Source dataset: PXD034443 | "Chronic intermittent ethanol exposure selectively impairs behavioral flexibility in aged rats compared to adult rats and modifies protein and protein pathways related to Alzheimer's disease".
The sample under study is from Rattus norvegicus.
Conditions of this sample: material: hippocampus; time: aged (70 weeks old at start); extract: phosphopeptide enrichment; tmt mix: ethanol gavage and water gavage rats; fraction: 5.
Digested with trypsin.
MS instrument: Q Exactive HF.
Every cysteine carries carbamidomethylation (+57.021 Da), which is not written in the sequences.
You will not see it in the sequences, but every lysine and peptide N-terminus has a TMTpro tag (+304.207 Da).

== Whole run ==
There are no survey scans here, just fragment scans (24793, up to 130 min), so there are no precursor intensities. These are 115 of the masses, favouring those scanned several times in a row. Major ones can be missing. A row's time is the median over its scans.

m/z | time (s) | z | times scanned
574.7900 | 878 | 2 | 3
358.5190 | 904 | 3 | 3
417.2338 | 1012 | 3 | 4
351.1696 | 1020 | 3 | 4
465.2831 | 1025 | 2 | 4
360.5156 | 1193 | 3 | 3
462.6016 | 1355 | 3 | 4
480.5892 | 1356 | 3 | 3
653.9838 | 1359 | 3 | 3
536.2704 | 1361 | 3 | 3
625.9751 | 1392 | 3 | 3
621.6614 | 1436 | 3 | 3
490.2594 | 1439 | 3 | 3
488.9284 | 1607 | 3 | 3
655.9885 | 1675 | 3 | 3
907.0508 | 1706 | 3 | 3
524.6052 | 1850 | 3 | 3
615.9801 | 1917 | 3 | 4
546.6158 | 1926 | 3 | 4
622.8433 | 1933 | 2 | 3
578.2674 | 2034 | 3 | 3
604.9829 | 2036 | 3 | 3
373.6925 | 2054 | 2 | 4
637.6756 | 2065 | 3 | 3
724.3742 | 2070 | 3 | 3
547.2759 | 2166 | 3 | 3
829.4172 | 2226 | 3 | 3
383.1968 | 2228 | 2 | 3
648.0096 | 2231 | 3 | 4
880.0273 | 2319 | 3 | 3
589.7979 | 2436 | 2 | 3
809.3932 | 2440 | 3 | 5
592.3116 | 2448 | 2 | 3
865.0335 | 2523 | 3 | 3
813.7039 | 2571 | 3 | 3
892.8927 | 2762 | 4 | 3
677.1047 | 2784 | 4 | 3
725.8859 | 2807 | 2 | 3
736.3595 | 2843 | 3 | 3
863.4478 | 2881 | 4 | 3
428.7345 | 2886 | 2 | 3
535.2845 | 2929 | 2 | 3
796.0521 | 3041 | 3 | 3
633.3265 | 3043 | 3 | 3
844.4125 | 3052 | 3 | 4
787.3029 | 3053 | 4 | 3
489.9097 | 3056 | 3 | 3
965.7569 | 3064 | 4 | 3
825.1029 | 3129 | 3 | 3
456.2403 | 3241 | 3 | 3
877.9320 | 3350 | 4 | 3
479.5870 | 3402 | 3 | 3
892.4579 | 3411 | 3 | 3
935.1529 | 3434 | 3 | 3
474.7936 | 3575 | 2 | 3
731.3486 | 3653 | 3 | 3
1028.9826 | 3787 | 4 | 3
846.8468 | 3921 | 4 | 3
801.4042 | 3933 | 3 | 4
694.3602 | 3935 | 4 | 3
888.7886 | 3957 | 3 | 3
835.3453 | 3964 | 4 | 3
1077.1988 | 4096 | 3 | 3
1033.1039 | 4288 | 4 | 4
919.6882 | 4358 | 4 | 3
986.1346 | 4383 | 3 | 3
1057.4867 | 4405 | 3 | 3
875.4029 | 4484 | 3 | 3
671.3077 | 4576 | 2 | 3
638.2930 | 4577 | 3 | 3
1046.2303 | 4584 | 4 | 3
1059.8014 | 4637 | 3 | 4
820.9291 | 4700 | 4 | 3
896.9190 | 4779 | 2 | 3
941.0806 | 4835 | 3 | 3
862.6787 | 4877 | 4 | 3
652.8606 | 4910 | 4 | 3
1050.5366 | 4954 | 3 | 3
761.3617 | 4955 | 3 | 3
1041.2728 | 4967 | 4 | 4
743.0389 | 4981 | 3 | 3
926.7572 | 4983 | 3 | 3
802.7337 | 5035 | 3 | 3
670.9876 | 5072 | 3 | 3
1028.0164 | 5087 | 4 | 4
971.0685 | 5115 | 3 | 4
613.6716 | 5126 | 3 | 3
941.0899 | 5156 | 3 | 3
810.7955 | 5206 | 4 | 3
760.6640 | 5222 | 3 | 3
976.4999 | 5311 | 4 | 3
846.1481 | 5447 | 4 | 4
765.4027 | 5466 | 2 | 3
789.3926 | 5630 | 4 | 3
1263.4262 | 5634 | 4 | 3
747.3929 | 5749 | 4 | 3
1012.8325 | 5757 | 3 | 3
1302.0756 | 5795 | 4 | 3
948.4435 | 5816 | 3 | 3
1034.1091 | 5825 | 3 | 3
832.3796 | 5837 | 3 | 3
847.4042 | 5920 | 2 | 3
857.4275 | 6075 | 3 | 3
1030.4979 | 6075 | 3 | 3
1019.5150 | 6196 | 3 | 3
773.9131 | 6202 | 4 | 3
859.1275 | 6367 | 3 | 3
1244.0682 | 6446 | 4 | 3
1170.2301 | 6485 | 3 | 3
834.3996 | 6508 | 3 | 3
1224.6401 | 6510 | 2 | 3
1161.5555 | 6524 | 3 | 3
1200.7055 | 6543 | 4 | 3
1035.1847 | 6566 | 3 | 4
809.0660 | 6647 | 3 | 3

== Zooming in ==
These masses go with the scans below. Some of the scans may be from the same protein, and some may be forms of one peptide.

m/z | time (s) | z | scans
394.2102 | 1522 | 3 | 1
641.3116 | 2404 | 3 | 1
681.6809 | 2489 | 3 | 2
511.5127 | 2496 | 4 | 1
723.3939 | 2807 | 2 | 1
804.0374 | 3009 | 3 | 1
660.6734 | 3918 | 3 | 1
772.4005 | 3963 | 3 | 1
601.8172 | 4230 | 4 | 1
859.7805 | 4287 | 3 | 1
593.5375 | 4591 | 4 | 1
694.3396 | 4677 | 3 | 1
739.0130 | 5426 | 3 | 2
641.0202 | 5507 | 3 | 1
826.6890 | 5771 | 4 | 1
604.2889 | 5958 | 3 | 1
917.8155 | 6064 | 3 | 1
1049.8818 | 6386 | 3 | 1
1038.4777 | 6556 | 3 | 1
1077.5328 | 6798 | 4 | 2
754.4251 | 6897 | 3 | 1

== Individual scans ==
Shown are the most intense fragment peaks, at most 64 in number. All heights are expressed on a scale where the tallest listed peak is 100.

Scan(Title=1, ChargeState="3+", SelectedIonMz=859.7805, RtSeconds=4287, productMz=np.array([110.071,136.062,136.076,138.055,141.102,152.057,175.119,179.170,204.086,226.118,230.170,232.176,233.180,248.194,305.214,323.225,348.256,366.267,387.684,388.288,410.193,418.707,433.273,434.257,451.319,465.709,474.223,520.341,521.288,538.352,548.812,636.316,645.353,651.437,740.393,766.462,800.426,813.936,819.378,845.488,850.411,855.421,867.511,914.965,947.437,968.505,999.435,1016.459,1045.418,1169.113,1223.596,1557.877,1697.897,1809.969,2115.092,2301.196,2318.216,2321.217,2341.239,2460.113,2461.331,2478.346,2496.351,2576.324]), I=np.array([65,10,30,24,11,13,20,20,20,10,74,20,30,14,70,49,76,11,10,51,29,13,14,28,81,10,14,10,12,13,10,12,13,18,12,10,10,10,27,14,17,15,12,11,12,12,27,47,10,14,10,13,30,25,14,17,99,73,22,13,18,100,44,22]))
Peak identities: y1 (451.319) | y2 (538.352) | y3 (651.437) | y4 (766.462) | y5 (867.511) | y5^2 (434.257) | b1 (433.273) | y2-H2O (520.341) | b3-H3PO4 (645.353) | b10-H3PO4^2 (914.965) | immonium Y (136.076) | intact tag (305.214)
What it could be:
1) QET(ph)ENKYETDLSK (85%)
2) QETENKY(ph)ETDLSK (5%)
The peaks do not settle the modification site.
Source protein: SH3 and multiple ankyrin repeat domains protein 2 (Shank2, Q9QX74)

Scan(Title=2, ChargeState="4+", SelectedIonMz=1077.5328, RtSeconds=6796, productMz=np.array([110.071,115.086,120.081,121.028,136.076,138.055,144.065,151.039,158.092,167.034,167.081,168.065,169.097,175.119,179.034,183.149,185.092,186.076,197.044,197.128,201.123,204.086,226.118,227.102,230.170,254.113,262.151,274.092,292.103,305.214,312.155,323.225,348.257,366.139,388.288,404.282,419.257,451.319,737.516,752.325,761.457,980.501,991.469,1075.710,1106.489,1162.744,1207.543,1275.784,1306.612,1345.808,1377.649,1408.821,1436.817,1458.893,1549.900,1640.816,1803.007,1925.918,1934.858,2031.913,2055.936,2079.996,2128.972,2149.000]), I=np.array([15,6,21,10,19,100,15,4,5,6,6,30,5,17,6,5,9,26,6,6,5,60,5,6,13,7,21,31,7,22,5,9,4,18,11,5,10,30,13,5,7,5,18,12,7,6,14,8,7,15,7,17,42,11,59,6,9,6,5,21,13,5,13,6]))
Peak identities: y1 (175.119) | y2 (262.151) | y9 (991.469) | y10 (1106.489) | y11 (1207.543) | y12 (1306.612) | y13 (1377.649) | b1 (737.516) | b5 (1075.710) | b6 (1162.744) | b8 (1436.817) | b9 (1549.900) | y1-NH3 (158.092) | y18-H3PO4 (1934.858) | y19-H3PO4 (2031.913) | y20-H3PO4 (2128.972) | b12-H2O (1803.007) | a8 (1408.821) | internal-PAG (226.118) | immonium F (120.081) | intact tag (305.214)
What it could be:
1) KPAGISNCLPSSFLPPPES(ph)FDAVTDSGIEEVDSR (85%)
2) none of these (15%)
Source protein: SH3 and multiple ankyrin repeat domains protein 2 (Shank2, Q9QX74)

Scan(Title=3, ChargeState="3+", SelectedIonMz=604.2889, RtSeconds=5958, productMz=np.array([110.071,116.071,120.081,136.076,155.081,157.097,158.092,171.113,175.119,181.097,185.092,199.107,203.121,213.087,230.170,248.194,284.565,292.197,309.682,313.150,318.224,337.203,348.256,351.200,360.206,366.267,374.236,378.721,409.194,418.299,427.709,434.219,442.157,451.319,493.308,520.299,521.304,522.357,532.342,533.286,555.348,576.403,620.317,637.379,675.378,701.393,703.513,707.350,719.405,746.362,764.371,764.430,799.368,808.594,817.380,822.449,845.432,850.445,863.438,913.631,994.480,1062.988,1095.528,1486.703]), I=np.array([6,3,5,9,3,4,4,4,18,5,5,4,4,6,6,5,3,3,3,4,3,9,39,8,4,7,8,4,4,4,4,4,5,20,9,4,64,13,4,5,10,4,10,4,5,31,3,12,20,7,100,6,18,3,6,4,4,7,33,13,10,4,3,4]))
Peak identities: y1 (175.119) | y3 (434.219) | y4 (533.286) | y5 (620.317) | y6 (707.350) | y7 (764.371) | y8 (863.438) | y9 (994.480) | y10 (1095.528) | b4 (817.380) | y1-NH3 (158.092) | y7-H2O (746.362) | y8-H2O (845.432) | b2-H3PO4 (521.304) | b4-H3PO4 (719.405) | b4-H2O (799.368) | b5-H3PO4 (850.445) | internal-VG (157.097) | internal-PT-CO (171.113) | internal-PT-H2O (181.097) | internal-PT (199.107) | immonium F (120.081)
What it could be:
1) S(ph)FPTMVGSSVQMR (99%)
Source protein: Trafficking kinesin protein 1 (Trak1, A0A8I6AI05)

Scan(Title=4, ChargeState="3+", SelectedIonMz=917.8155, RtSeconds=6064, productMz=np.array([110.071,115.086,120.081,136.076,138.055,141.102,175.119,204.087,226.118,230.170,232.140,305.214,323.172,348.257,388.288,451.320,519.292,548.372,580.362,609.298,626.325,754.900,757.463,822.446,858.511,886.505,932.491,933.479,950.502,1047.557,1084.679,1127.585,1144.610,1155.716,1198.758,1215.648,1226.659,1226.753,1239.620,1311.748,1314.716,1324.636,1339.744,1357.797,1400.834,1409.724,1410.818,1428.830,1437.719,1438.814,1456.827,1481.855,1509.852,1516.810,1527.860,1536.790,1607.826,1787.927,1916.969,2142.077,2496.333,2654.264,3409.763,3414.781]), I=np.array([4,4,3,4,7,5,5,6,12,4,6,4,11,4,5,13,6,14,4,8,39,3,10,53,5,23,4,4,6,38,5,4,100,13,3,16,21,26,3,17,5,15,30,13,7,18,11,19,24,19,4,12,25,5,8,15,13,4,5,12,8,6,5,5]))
Peak identities: y1 (175.119) | y2 (232.140) | y6 (626.325) | y8 (822.446) | y9 (950.502) | y10 (1047.557) | y11 (1144.610) | y12 (1215.648) | y13 (1314.716) | b8 (1324.636) | b9 (1437.719) | b10 (1536.790) | b11 (1607.826) | y6-NH3 (609.298) | y9-H2O (932.491) | y9-NH3 (933.479) | y11-NH3 (1127.585) | b4-H3PO4 (757.463) | b5-H3PO4 (886.505) | b8-H3PO4 (1226.659) | b9-H3PO4 (1339.744) | b10-H3PO4 (1438.814) | b11-H3PO4 (1509.852) | a9 (1409.724) | internal-PQ (226.118) | internal-PPQ (323.172) | internal-PPQPV (519.292) | intact tag (305.214)
What it could be:
1) RLNS(ph)EPWGLVAPPQPVPPAEGR (99%)
Source protein: Ankyrin repeat domain-containing protein 34A (Ankrd34a, Q5BJT1)

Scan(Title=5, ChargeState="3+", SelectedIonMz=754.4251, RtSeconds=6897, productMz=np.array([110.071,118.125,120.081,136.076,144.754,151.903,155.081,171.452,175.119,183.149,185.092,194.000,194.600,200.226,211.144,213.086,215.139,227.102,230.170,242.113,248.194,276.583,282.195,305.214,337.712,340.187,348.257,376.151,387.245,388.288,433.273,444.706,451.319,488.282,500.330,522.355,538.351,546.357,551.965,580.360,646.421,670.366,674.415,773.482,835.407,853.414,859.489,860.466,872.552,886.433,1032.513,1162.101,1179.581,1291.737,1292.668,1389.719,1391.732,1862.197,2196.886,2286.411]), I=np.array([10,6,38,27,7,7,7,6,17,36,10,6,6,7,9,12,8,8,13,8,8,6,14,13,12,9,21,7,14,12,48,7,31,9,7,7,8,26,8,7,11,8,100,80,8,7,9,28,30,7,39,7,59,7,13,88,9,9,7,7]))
Peak identities: y1 (175.119) | y4 (488.282) | y7 (860.466) | y9 (1032.513) | y10 (1179.581) | y11 (1292.668) | y12 (1389.719) | b1 (433.273) | b2 (546.357) | b3 (674.415) | b4 (773.482) | b5 (872.552) | a3 (646.421) | internal-PL-CO (183.149) | internal-PL (211.144) | immonium F (120.081) | intact tag (305.214)
What it could be:
1) QLQVVPLFGDMQIELAR (99%)
Source protein: Cytoplasmic FMR1-interacting protein (Cyfip2, A0A0G2JT63)

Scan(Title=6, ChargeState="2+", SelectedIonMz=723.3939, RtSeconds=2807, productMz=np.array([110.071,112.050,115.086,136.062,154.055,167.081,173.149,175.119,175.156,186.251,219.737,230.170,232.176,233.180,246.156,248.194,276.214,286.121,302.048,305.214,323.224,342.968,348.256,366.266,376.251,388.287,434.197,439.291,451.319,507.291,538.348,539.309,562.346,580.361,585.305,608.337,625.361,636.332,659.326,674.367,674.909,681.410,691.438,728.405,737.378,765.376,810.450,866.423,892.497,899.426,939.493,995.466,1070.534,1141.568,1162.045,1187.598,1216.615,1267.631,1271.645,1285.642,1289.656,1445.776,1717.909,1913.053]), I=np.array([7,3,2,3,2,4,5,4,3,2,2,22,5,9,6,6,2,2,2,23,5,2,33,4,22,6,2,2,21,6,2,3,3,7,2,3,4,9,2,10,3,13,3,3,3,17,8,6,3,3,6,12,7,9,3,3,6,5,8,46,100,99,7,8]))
Peak identities: y1 (451.319) | y2 (580.361) | y3 (681.410) | y4 (810.450) | y5 (939.493) | y6 (1070.534) | b1 (376.251) | b2 (507.291) | b3 (636.332) | b4 (765.376) | b5 (866.423) | b6 (995.466) | y2-H2O (562.346) | a1 (348.256) | a3 (608.337) | a4 (737.378) | prec (1445.776) | intact tag (305.214)
What it could be:
1) AMEETEK (99%)
Source protein: CACN subunit beta associated regulatory protein (Cbarp, F1MAS1)

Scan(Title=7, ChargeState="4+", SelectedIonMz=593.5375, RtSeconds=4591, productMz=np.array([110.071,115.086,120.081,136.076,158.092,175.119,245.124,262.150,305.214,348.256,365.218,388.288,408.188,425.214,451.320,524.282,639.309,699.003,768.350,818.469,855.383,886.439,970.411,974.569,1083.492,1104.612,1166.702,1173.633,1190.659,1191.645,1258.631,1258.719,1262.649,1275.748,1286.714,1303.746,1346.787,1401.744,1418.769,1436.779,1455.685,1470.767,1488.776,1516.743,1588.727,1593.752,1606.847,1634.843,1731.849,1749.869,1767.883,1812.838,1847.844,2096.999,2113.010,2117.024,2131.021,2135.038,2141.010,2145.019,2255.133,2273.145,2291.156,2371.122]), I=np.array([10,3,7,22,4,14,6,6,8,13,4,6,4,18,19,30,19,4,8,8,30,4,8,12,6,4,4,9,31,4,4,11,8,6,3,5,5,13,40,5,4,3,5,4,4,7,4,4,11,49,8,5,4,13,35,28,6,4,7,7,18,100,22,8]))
Peak identities: y1 (175.119) | y2 (262.150) | y3 (425.214) | y4 (524.282) | y5 (639.309) | y6 (768.350) | y7 (855.383) | y8 (970.411) | y9 (1083.492) | b4 (818.469) | b5 (974.569) | b9 (1516.743) | b12 (1847.844) | y1-NH3 (158.092) | y2-NH3 (245.124) | y3-NH3 (408.188) | y12-H3PO4 (1455.685) | y15-H3PO4 (1812.838) | b6-NH3 (1104.612) | b7-H3PO4 (1190.659) | b8-H3PO4 (1303.746) | b9-H3PO4 (1418.769) | b11-H3PO4 (1634.843) | b12-H3PO4 (1749.869) | prec (2371.122) | immonium F (120.081) | immonium Y (136.076) | intact tag (305.214)
What it could be:
1) RELDRFS(ph)LDSEDVYSR (99%)
Source protein: SH3 and multiple ankyrin repeat domains protein 2 (Shank2, Q9QX74)

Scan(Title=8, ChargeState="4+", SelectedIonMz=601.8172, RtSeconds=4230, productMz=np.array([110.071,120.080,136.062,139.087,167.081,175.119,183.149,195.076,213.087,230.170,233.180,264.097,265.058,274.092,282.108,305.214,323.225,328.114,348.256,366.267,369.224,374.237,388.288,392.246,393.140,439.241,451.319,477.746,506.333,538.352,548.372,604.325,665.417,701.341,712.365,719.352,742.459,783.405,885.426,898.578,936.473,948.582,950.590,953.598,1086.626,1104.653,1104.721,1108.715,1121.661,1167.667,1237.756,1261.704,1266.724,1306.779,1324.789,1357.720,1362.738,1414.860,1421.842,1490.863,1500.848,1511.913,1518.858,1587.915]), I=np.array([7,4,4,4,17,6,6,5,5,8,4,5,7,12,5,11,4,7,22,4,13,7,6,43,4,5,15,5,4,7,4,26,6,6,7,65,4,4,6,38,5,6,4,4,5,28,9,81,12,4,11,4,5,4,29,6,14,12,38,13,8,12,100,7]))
Peak identities: y1 (175.119) | y3 (369.224) | y5 (898.578) | y6^2 (506.333) | y7 (1108.715) | y8 (1237.756) | y9 (1324.789) | y10 (1421.842) | b1 (392.246) | b3 (604.325) | b4 (719.352) | y9-H2O (1306.779) | y11-H3PO4 (1490.863) | y12-H3PO4 (1587.915) | b4-H2O (701.341) | b6-H3PO4 (885.426) | internal-PD (213.087) | internal-PS(ph) (265.058) | internal-PDD (328.114) | intact tag (305.214)
What it could be:
1) SPDDPS(ph)PSEPLPKPPR (99%)
Source protein: Ankyrin repeat domain-containing protein 34A (Ankrd34a, Q5BJT1)

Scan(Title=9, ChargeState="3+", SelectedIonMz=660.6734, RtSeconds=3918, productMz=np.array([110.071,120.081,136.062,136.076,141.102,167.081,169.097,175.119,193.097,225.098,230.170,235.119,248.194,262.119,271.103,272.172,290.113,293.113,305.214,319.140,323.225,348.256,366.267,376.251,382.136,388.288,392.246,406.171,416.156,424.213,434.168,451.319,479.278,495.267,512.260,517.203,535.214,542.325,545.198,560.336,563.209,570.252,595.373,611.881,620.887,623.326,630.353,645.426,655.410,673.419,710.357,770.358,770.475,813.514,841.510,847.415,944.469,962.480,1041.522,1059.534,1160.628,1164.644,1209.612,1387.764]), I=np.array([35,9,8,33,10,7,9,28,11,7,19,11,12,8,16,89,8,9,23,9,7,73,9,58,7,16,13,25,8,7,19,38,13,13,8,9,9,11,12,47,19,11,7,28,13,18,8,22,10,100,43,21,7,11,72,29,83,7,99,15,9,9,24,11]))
Peak identities: y1 (175.119) | y2 (272.172) | y11^2 (570.252) | b1 (376.251) | b3 (560.336) | b4 (673.419) | b5 (770.475) | b6 (841.510) | b10^2 (630.353) | b12 (1387.764) | y5-H3PO4 (495.267) | y7-H3PO4 (623.326) | y8-H3PO4 (710.357) | y9-H3PO4 (847.415) | y9-H3PO4^2 (424.213) | y10-H3PO4 (944.469) | y11-H3PO4 (1041.522) | y13-H3PO4 (1209.612) | b3-H2O (542.325) | b4-H2O (655.410) | a1 (348.256) | a4 (645.426) | a6 (813.514) | internal-PA-CO (141.102) | internal-PA (169.097) | internal-HS (225.098) | internal-PH (235.119) | immonium H (110.071) | intact tag (305.214)
What it could be:
1) APSLPAPPHSGAPGS(ph)PR (99%)
Source protein: Ankyrin repeat domain-containing protein 34A (Ankrd34a, Q5BJT1)

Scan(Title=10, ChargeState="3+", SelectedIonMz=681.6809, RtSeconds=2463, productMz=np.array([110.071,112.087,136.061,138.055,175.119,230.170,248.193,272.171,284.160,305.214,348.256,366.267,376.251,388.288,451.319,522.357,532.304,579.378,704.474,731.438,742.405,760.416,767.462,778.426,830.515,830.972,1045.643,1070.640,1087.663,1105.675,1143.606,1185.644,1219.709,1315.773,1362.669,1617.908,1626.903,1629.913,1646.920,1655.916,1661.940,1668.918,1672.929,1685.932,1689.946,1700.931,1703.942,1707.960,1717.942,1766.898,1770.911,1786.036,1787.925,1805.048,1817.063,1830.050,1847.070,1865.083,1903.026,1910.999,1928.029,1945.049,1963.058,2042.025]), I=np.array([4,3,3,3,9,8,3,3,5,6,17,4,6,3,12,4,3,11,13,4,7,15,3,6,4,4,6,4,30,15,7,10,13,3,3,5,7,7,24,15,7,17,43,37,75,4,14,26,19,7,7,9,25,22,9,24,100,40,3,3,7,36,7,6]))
Peak identities: y1 (175.119) | y3 (704.474) | y7 (1185.644) | b1 (376.251) | y5-H3PO4 (830.515) | y7-H3PO4 (1087.663) | y9-H3PO4 (1315.773) | b3-H3PO4 (532.304) | b5-H3PO4 (760.416) | b11-H3PO4 (1770.911) | a1 (348.256) | immonium R-NH3 (112.087) | intact tag (305.214)
What it could be:
1) AS(ph)SLDTRGS(ph)PKR (50%)
2) ASS(ph)LDTRGS(ph)PKR (30%)
3) AS(ph)SLDT(ph)RGSPKR (5%)
4) none of these (15%)
The peaks do not settle the modification site.
Source protein: CACN subunit beta associated regulatory protein (Cbarp, F1MAS1)

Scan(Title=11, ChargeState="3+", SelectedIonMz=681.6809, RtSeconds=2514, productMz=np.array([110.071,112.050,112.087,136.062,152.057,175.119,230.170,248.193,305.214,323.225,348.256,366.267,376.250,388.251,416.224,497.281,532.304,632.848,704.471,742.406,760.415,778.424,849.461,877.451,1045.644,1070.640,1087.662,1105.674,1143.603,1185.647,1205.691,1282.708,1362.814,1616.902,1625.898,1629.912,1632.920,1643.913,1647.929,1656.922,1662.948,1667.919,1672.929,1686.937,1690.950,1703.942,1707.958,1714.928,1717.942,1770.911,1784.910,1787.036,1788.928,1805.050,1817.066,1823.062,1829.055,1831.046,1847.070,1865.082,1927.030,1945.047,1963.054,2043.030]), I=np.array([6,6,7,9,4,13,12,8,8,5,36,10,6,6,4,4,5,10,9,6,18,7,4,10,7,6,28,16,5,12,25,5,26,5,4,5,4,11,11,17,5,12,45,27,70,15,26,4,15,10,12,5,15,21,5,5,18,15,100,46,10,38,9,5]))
Peak identities: y1 (175.119) | y3 (704.471) | y7 (1185.647) | b1 (376.250) | y7-H3PO4 (1087.662) | b3-H3PO4 (532.304) | b5-H3PO4 (760.415) | b11-H3PO4 (1770.911) | a1 (348.256) | prec (2043.030) | immonium R-NH3 (112.087) | intact tag (305.214)
What it could be:
1) AS(ph)SLDTRGS(ph)PKR (30%)
2) ASS(ph)LDTRGS(ph)PKR (25%)
3) AS(ph)SLDT(ph)RGSPKR (20%)
4) ASS(ph)LDT(ph)RGSPKR (15%)
The peaks do not settle the modification site.
Source protein: CACN subunit beta associated regulatory protein (Cbarp, F1MAS1)

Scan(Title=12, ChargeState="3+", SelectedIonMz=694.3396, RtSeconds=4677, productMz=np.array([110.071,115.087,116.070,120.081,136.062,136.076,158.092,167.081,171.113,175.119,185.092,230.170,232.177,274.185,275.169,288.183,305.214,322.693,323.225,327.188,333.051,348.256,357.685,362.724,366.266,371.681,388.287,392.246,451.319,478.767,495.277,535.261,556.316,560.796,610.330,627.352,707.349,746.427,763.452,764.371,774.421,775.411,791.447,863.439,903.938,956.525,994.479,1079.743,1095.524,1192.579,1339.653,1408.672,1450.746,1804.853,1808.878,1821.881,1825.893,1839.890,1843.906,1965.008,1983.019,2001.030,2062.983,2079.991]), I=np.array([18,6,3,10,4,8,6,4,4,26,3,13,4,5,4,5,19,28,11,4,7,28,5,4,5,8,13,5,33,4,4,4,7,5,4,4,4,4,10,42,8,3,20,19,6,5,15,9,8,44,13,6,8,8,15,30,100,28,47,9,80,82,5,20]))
Compared with scan 3, the neutral mass is about 270.15 Da heavier. Recurring here: scan 3's y1, y6, y7, y8, y9 and y10.
Peak identities: y1 (175.119) | y6 (707.349) | y7 (764.371) | y8 (863.439) | y9 (994.479) | y10 (1095.524) | y11 (1192.579) | y12 (1339.653) | b2^2 (288.183) | b3^2 (371.681) | y1-NH3 (158.092) | y13-H3PO4 (1408.672) | b3-H3PO4^2 (322.693) | b4-H3PO4 (791.447) | b6-H3PO4^2 (495.277) | b6-H2O^2 (535.261) | b7-H3PO4^2 (560.796) | b8-H3PO4^2 (610.330) | b11-H3PO4 (1450.746) | b12-H3PO4^2 (775.411) | immonium F (120.081) | intact tag (305.214)
What it could be:
1) NRS(ph)FPTMVGSSVQMR (99%)
Source protein: Trafficking kinesin protein 1 (Trak1, A0A8I6AI05)

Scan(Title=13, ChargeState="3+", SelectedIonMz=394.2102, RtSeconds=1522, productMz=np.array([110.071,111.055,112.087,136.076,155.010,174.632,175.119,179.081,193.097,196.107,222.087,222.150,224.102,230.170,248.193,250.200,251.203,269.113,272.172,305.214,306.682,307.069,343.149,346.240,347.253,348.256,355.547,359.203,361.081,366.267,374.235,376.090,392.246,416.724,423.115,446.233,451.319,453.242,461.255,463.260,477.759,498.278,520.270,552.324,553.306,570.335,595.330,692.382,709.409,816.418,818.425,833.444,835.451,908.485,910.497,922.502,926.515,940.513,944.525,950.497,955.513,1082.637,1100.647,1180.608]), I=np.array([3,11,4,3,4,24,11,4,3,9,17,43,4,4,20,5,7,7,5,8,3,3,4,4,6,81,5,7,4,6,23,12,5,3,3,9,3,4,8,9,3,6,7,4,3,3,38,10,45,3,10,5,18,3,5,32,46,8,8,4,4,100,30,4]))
Peak identities: y1 (175.119) | y2 (272.172) | y3 (359.203) | y5^2 (306.682) | y6 (709.409) | y4-NH3 (498.278) | y5-NH3 (595.330) | y6-NH3 (692.382) | prec (1180.608) | immonium R-NH3 (112.087) | intact tag (305.214)
What it could be:
1) S(ph)PPRSPR (99%)
Source protein: CACN subunit beta associated regulatory protein (Cbarp, F1MAS1)

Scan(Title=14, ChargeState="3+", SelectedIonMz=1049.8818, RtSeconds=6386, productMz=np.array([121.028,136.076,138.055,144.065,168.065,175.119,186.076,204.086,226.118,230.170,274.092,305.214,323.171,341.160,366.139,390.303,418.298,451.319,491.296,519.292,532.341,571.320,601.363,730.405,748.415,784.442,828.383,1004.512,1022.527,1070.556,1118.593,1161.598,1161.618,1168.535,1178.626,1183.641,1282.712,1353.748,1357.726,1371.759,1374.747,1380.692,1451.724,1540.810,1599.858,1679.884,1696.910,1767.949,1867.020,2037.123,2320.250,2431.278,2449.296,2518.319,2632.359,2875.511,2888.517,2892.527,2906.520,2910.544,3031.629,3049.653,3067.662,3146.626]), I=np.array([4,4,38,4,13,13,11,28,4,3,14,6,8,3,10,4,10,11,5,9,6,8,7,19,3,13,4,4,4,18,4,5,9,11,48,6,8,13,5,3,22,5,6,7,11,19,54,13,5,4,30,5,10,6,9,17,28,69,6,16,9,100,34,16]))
Peak identities: y1 (175.119) | y5 (571.320) | y7 (784.442) | y11 (1178.626) | y13 (1374.747) | y15 (1599.858) | y16 (1696.910) | y17 (1767.949) | y18 (1867.020) | y20 (2037.123) | y22 (2320.250) | y23 (2449.296) | b1 (418.298) | b2 (532.341) | b4 (828.383) | b7 (1168.535) | b9 (1380.692) | b10 (1451.724) | y11-NH3 (1161.598) | y13-NH3 (1357.726) | y16-NH3 (1679.884) | y23-H2O (2431.278) | y24-H3PO4 (2518.319) | y25-H3PO4 (2632.359) | b3-H3PO4 (601.363) | b4-H3PO4 (730.405) | b7-H3PO4 (1070.556) | b8-H3PO4 (1183.641) | b9-H3PO4 (1282.712) | b10-H3PO4 (1353.748) | a1 (390.303) | internal-PQ (226.118) | internal-PPQ (323.171) | internal-PWG (341.160) | internal-PPQPV (519.292) | intact tag (305.214)
What it could be:
1) LNS(ph)EPWGLVAPPQPVPPAEGRPGLER (99%)
Source protein: Ankyrin repeat domain-containing protein 34A (Ankrd34a, Q5BJT1)

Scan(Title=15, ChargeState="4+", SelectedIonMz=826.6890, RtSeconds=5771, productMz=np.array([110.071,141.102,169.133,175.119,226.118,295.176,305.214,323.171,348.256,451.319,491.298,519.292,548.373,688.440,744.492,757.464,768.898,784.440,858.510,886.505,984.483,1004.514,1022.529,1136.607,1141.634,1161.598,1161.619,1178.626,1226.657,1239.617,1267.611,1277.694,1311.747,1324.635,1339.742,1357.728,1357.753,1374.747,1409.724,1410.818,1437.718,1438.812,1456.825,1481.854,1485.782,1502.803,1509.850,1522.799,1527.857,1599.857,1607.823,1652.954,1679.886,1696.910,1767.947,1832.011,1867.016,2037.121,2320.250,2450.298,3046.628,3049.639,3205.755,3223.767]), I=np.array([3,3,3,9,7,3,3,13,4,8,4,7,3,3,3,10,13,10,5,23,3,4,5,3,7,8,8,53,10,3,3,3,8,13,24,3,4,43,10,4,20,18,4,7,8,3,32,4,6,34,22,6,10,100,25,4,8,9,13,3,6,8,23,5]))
Against scan 14, this peptide measures about 156.10 Da heavier. Recurring here: scan 14's y7, y11, y13, y15, y16, y17, y18 and y20. Shifted by that mass: that scan's b2 to 688.440 (b3 here), b4 to 984.483 (b5 here), b7 to 1324.635 (b8 here), b10 to 1607.823 (b11 here).
Peak identities: y1 (175.119) | y7 (784.440) | y11 (1178.626) | y12 (1277.694) | y13 (1374.747) | y14 (1502.803) | y15 (1599.857) | y16 (1696.910) | y17 (1767.947) | y18 (1867.016) | y20 (2037.121) | b3 (688.440) | b5 (984.483) | b7 (1267.611) | b8 (1324.635) | b9 (1437.718) | b10^2 (768.898) | b11 (1607.823) | y11-NH3 (1161.598) | y13-NH3 (1357.728) | y14-NH3 (1485.782) | y16-NH3 (1679.886) | b4-H3PO4 (757.464) | b5-H3PO4 (886.505) | b8-H3PO4 (1226.657) | b9-H3PO4 (1339.742) | b10-H3PO4 (1438.812) | b11-H3PO4 (1509.850) | b14-H3PO4 (1832.011) | a7 (1239.617) | a9 (1409.724) | internal-PQ (226.118) | internal-PPQ (323.171) | internal-PPQPV (519.292) | intact tag (305.214)
What it could be:
1) RLNS(ph)EPWGLVAPPQPVPPAEGRPGLER (99%)
Source protein: Ankyrin repeat domain-containing protein 34A (Ankrd34a, Q5BJT1)

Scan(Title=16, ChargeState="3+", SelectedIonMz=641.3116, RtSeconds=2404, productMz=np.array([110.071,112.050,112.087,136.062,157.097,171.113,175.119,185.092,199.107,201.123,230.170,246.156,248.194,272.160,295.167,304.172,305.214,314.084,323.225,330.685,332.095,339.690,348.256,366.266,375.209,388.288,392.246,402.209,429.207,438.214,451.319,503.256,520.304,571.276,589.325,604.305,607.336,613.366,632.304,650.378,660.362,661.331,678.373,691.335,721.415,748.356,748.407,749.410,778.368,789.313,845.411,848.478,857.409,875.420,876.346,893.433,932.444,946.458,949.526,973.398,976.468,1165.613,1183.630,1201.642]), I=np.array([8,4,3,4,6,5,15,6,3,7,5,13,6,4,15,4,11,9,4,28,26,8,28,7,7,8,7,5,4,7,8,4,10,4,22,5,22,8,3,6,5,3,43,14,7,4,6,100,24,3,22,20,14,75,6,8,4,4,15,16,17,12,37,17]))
Peak identities: y1 (175.119) | y2 (246.156) | y7 (789.313) | y8 (876.346) | y9 (973.398) | b1 (392.246) | b2 (520.304) | b3 (607.336) | b4 (678.373) | b5 (749.410) | b6 (848.478) | b7 (949.526) | y4-H3PO4 (402.209) | y5-H3PO4 (503.256) | y6-H3PO4 (604.305) | y7-H3PO4 (691.335) | y8-H3PO4 (778.368) | y9-H3PO4 (875.420) | y9-H3PO4^2 (438.214) | y10-H3PO4 (976.468) | b3-H2O (589.325) | b4-H2O (660.362) | a4 (650.378) | a5 (721.415) | internal-PS-CO (157.097) | internal-AV (171.113) | internal-PS (185.092) | internal-TP (199.107) | internal-VT (201.123) | internal-AVT (272.160) | immonium R-NH3 (112.087) | intact tag (305.214)
What it could be:
1) SQSAAVTPSSTTSS(ph)AR (65%)
2) SQSAAVTPSSTTS(ph)SAR (30%)
The peaks do not settle the modification site.
Source protein: Proteasomal ubiquitin receptor ADRM1 (Adrm1, Q9JMB5)

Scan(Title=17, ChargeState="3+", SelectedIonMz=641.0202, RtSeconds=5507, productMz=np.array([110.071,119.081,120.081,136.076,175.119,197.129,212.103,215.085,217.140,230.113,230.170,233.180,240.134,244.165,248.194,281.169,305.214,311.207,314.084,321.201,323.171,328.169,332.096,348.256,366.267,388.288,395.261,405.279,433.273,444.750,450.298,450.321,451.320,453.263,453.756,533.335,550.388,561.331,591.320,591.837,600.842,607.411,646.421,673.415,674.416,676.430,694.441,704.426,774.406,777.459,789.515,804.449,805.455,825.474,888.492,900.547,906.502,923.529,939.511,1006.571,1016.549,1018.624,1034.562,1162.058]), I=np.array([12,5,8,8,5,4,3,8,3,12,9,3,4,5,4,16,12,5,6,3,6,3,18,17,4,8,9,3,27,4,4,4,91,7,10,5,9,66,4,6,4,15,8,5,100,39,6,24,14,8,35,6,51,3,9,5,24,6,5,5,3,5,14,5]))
Peak identities: y1 (451.320) | y2 (550.388) | y3 (607.411) | y4 (774.406) | b1 (433.273) | b2 (561.331) | b3 (674.416) | b4 (805.455) | b5 (906.502) | b6 (1034.562) | y4-H3PO4 (676.430) | y5-H3PO4 (789.515) | y5-H3PO4^2 (395.261) | y7-H3PO4 (1018.624) | b5-H2O (888.492) | b6-H2O (1016.549) | a1 (405.279) | a2 (533.335) | a3 (646.421) | a4 (777.459) | a6 (1006.571) | internal-TQ-H2O (212.103) | internal-TQ (230.113) | intact tag (305.214)
What it could be:
1) QQLMTQIS(ph)GVK (99%)
Source protein: 3',5'-cyclic-AMP phosphodiesterase 4B (Pde4b, P14646)

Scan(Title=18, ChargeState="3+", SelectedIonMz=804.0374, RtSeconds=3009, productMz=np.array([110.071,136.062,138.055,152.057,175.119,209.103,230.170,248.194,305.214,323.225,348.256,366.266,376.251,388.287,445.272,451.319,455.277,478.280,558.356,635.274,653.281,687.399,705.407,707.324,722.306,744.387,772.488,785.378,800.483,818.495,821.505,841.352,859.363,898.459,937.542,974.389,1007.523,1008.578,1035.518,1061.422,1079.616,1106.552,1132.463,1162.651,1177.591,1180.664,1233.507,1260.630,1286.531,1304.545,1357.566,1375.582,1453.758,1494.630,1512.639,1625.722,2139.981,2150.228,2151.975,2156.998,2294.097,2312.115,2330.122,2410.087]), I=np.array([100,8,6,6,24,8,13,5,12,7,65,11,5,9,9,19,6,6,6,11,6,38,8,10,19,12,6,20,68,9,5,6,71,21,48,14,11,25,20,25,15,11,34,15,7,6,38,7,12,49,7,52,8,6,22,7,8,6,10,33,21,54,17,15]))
Peak identities: y1 (175.119) | y6 (635.274) | y7 (722.306) | y8 (859.363) | y9 (974.389) | y10 (1061.422) | y11 (1132.463) | y12 (1233.507) | y13 (1304.545) | y14 (1375.582) | y15 (1512.639) | y16 (1625.722) | b1 (376.251) | b4 (785.378) | b5 (898.459) | b6 (1035.518) | b7 (1106.552) | b8 (1177.591) | y8-H2O (841.352) | y13-H2O (1286.531) | y14-H2O (1357.566) | y15-H2O (1494.630) | b2-H3PO4 (445.272) | b3-H3PO4 (558.356) | b4-H3PO4 (687.399) | b5-H3PO4 (800.483) | b6-H3PO4 (937.542) | b7-H3PO4 (1008.578) | b8-H3PO4 (1079.616) | b9-H3PO4 (1180.664) | b9-H2O (1260.630) | b12-H3PO4 (1453.758) | a1 (348.256) | a6 (1007.523) | prec (2410.087) | internal-HA (209.103) | immonium H (110.071) | intact tag (305.214)
What it could be:
1) AS(ph)LELHAATASDHSSSGNDR (99%)
Source protein: CACN subunit beta associated regulatory protein (Cbarp, F1MAS1)

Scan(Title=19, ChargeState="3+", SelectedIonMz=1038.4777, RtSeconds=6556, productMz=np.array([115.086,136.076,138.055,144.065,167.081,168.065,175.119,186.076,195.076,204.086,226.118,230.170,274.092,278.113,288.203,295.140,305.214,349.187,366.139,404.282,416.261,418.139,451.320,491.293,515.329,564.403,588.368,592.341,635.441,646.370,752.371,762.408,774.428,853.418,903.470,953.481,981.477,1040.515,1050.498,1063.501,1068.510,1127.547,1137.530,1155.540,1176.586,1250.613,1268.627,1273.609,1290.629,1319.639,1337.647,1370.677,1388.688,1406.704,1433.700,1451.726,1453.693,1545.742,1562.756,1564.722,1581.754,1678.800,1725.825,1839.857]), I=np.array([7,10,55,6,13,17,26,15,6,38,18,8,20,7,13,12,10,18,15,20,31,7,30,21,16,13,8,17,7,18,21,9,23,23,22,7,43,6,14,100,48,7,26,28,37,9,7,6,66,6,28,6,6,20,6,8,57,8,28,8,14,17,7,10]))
Peak identities: y1 (175.119) | y2 (288.203) | y3 (416.261) | y4 (515.329) | y5 (646.370) | y6 (774.428) | y7 (903.470) | y8 (1063.501) | y9 (1176.586) | y10 (1290.629) | y11 (1453.693) | y12 (1581.754) | y13 (1678.800) | b1 (491.293) | b2 (592.341) | b3 (752.371) | b4 (853.418) | b5 (981.477) | b6 (1068.510) | b7 (1155.540) | b8 (1268.627) | y10-NH3 (1273.609) | y12-NH3 (1564.722) | b6-H2O (1050.498) | b7-H2O (1137.530) | b8-H2O (1250.613) | b9-H3PO4 (1337.647) | b11-H3PO4 (1562.756) | b12-H3PO4 (1725.825) | b13-H3PO4 (1839.857) | a5 (953.481) | a6 (1040.515) | a7 (1127.547) | internal-PQ (226.118) | internal-YN (278.113) | internal-CEQ (418.139) | immonium Y (136.076) | intact tag (305.214)
What it could be:
1) WTCTQSSIS(ph)PQYNICEQMVQIR (99%)
Source protein: Cytoplasmic FMR1-interacting protein (Cyfip2, A0A0G2JT63)

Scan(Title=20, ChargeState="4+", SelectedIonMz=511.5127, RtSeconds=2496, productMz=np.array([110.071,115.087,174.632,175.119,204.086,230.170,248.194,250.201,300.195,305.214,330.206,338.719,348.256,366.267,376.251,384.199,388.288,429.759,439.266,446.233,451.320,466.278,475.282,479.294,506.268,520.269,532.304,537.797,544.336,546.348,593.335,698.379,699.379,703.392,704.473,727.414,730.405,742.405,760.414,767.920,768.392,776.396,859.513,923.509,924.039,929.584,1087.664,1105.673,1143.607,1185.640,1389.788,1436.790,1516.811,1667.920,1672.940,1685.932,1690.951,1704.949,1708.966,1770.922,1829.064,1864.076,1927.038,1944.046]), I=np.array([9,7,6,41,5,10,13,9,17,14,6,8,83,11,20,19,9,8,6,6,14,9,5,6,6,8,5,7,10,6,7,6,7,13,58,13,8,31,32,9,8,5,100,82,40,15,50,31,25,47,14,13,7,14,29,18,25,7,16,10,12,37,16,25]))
Peak identities: y1 (175.119) | y3 (704.473) | y7 (1185.640) | b1 (376.251) | y7-H3PO4 (1087.664) | y7-H3PO4^2 (544.336) | y9-H2O^2 (698.379) | b3-H3PO4 (532.304) | b5-H3PO4 (760.414) | b8-H3PO4^2 (537.797) | a1 (348.256) | intact tag (305.214)
What it could be:
1) AS(ph)SLDTRGS(ph)PKR (50%)
2) ASS(ph)LDTRGS(ph)PKR (45%)
The peaks do not settle the modification site.
Source protein: CACN subunit beta associated regulatory protein (Cbarp, F1MAS1)

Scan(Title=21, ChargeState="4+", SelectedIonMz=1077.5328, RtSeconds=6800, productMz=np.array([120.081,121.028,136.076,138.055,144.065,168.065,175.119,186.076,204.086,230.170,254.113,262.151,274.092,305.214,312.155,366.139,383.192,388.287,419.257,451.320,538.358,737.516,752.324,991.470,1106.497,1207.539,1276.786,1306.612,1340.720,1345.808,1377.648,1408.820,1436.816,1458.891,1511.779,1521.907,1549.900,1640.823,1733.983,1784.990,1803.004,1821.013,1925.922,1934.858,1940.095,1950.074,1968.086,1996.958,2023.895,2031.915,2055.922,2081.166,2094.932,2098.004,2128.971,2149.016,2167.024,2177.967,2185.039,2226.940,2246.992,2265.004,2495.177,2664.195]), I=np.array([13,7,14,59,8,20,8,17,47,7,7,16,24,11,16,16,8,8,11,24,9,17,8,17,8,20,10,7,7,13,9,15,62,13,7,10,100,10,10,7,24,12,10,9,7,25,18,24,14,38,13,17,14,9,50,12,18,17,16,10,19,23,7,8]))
The same precursor as scan 2 and at about the same time. Recurring here: scan 2's b9, y1, y2, y9, y10, y11, y12 and y13.
Peak identities: y1 (175.119) | y2 (262.151) | y9 (991.470) | y10 (1106.497) | y11 (1207.539) | y12 (1306.612) | y13 (1377.648) | y20 (2226.940) | b1 (737.516) | b5^2 (538.358) | b7 (1276.786) | b8 (1436.816) | b9 (1549.900) | b11 (1733.983) | b12 (1821.013) | b13 (1968.086) | b14 (2081.166) | y18-H3PO4 (1934.858) | y19-H3PO4 (2031.915) | y20-H3PO4 (2128.971) | b12-H2O (1803.004) | b13-H2O (1950.074) | a8 (1408.820) | a9 (1521.907) | a13 (1940.095) | immonium F (120.081) | intact tag (305.214)
What it could be:
1) KPAGISNCLPSSFLPPPES(ph)FDAVTDSGIEEVDSR (99%)
Source protein: SH3 and multiple ankyrin repeat domains protein 2 (Shank2, Q9QX74)

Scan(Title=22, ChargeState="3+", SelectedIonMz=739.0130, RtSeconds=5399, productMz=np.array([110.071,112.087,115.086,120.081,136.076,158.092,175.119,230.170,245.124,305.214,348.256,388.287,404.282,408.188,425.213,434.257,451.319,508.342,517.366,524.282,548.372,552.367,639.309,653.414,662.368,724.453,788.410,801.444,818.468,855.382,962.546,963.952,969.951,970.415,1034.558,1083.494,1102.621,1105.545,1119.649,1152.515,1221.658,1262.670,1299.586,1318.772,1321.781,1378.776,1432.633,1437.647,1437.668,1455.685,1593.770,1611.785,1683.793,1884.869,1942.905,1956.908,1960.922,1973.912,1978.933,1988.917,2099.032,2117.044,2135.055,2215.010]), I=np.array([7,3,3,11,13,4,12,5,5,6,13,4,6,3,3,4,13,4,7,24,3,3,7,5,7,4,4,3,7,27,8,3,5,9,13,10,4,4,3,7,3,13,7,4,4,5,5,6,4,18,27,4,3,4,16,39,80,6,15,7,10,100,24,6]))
Relative to scan 7, the neutral mass is about 156.10 Da lighter. The peaks in common include that scan's y1, y3, y4, y5, y7, y8 and y9. Moved by the same mass: scan 7's b4 to 662.368 (b3 here), b5 to 818.468 (b4 here).
Peak identities: y1 (175.119) | y3 (425.213) | y4 (524.282) | y5 (639.309) | y7 (855.382) | y8 (970.415) | y9 (1083.494) | b1 (434.257) | b3 (662.368) | b4 (818.468) | y1-NH3 (158.092) | y2-NH3 (245.124) | y3-NH3 (408.188) | y10-H3PO4 (1152.515) | y11-H3PO4 (1299.586) | y12-H3PO4 (1455.685) | y14-H3PO4 (1683.793) | b4-NH3 (801.444) | b6-H3PO4 (1034.558) | b8-H3PO4 (1262.670) | b11-H3PO4 (1593.770) | prec (2215.010) | immonium R-NH3 (112.087) | immonium F (120.081) | immonium Y (136.076) | intact tag (305.214)
What it could be:
1) ELDRFS(ph)LDSEDVYSR (99%)
Source protein: SH3 and multiple ankyrin repeat domains protein 2 (Shank2, Q9QX74)

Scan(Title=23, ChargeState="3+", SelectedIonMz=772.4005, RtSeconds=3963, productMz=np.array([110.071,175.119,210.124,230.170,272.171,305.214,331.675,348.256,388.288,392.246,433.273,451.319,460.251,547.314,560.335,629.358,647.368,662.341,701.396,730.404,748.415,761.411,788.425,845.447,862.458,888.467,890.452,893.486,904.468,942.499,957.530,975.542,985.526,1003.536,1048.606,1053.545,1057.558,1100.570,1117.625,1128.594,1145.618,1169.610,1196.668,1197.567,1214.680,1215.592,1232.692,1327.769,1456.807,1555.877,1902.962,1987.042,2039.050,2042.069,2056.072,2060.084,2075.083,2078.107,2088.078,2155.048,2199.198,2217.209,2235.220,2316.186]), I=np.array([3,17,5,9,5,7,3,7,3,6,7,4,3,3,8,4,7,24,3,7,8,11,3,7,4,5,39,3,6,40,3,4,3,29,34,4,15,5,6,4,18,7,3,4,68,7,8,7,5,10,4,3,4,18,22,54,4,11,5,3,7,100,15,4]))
Peak identities: y1 (175.119) | y6 (1048.606) | b1 (433.273) | b2 (547.314) | b3 (662.341) | b4 (761.411) | b5 (890.452) | b6 (1003.536) | y7-H3PO4 (1117.625) | y8-H3PO4 (1214.680) | y9-H3PO4 (1327.769) | y10-H3PO4 (1456.807) | y11-H3PO4 (1555.877) | b6-H2O (985.526) | b8-H3PO4 (1169.610) | a5 (862.458) | a6 (975.542) | intact tag (305.214)
What it could be:
1) QNDVEIPS(ph)PTQKDR (99%)
Source protein: 3',5'-cyclic-AMP phosphodiesterase 4B (Pde4b, P14646)

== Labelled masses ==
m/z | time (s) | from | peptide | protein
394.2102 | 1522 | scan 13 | S(ph)PPRSPR | Cbarp
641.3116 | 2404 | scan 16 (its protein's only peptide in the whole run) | SQSAAVTPSSTTSS(ph)AR (site uncertain) | Adrm1 (rests on one peptide)
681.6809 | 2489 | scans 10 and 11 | AS(ph)SLDTRGS(ph)PKR (site uncertain) | Cbarp
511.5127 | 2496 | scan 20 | AS(ph)SLDTRGS(ph)PKR (site uncertain) | Cbarp
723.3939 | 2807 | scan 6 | AMEETEK | Cbarp
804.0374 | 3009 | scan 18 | AS(ph)LELHAATASDHSSSGNDR | Cbarp
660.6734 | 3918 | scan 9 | APSLPAPPHSGAPGS(ph)PR | Ankrd34a
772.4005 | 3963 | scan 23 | QNDVEIPS(ph)PTQKDR | Pde4b
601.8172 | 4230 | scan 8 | SPDDPS(ph)PSEPLPKPPR | Ankrd34a
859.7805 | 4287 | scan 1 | QET(ph)ENKYETDLSK (site uncertain) | Shank2
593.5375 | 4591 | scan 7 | RELDRFS(ph)LDSEDVYSR | Shank2
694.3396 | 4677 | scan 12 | NRS(ph)FPTMVGSSVQMR | Trak1
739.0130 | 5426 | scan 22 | ELDRFS(ph)LDSEDVYSR | Shank2
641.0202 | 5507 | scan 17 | QQLMTQIS(ph)GVK | Pde4b
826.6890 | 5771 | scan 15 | RLNS(ph)EPWGLVAPPQPVPPAEGRPGLER | Ankrd34a
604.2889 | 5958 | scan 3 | S(ph)FPTMVGSSVQMR | Trak1
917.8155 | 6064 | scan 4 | RLNS(ph)EPWGLVAPPQPVPPAEGR | Ankrd34a
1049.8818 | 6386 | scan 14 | LNS(ph)EPWGLVAPPQPVPPAEGRPGLER | Ankrd34a
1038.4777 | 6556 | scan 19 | WTCTQSSIS(ph)PQYNICEQMVQIR | Cyfip2
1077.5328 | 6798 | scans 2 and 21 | KPAGISNCLPSSFLPPPES(ph)FDAVTDSGIEEVDSR | Shank2
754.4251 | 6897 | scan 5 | QLQVVPLFGDMQIELAR | Cyfip2

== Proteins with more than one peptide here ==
- Scans 1, 2, 7, 21 and 22: 4 peptides of SH3 and multiple ankyrin repeat domains protein 2 (Shank2, Q9QX74). These scans cover residues 580-595, 901-913 and 1089-1122 of its 1474 residues.
- Scans 3 and 12: 2 peptides of Trafficking kinesin protein 1 (Trak1, A0A8I6AI05). These scans cover residues 932-946 of its 968 residues.
- Scans 4, 8, 9, 14 and 15: 5 peptides of Ankyrin repeat domain-containing protein 34A (Ankrd34a, Q5BJT1). These scans cover residues 220-235, 243-269 and 446-462 of its 495 residues.
- Scans 5 and 19: 2 peptides of Cytoplasmic FMR1-interacting protein (Cyfip2, A0A0G2JT63). These scans cover residues 301-317 and 332-353 of its 1278 residues.
- Scans 6, 10, 11, 13, 18 and 20: 4 peptides of CACN subunit beta associated regulatory protein (Cbarp, F1MAS1). These scans cover residues 79-85, 313-324, 433-452 and 522-528 of its 700 residues.
- Scans 17 and 23: 2 peptides of 3',5'-cyclic-AMP phosphodiesterase 4B (Pde4b, P14646). These scans cover residues 283-296 and 302-312 of its 736 residues.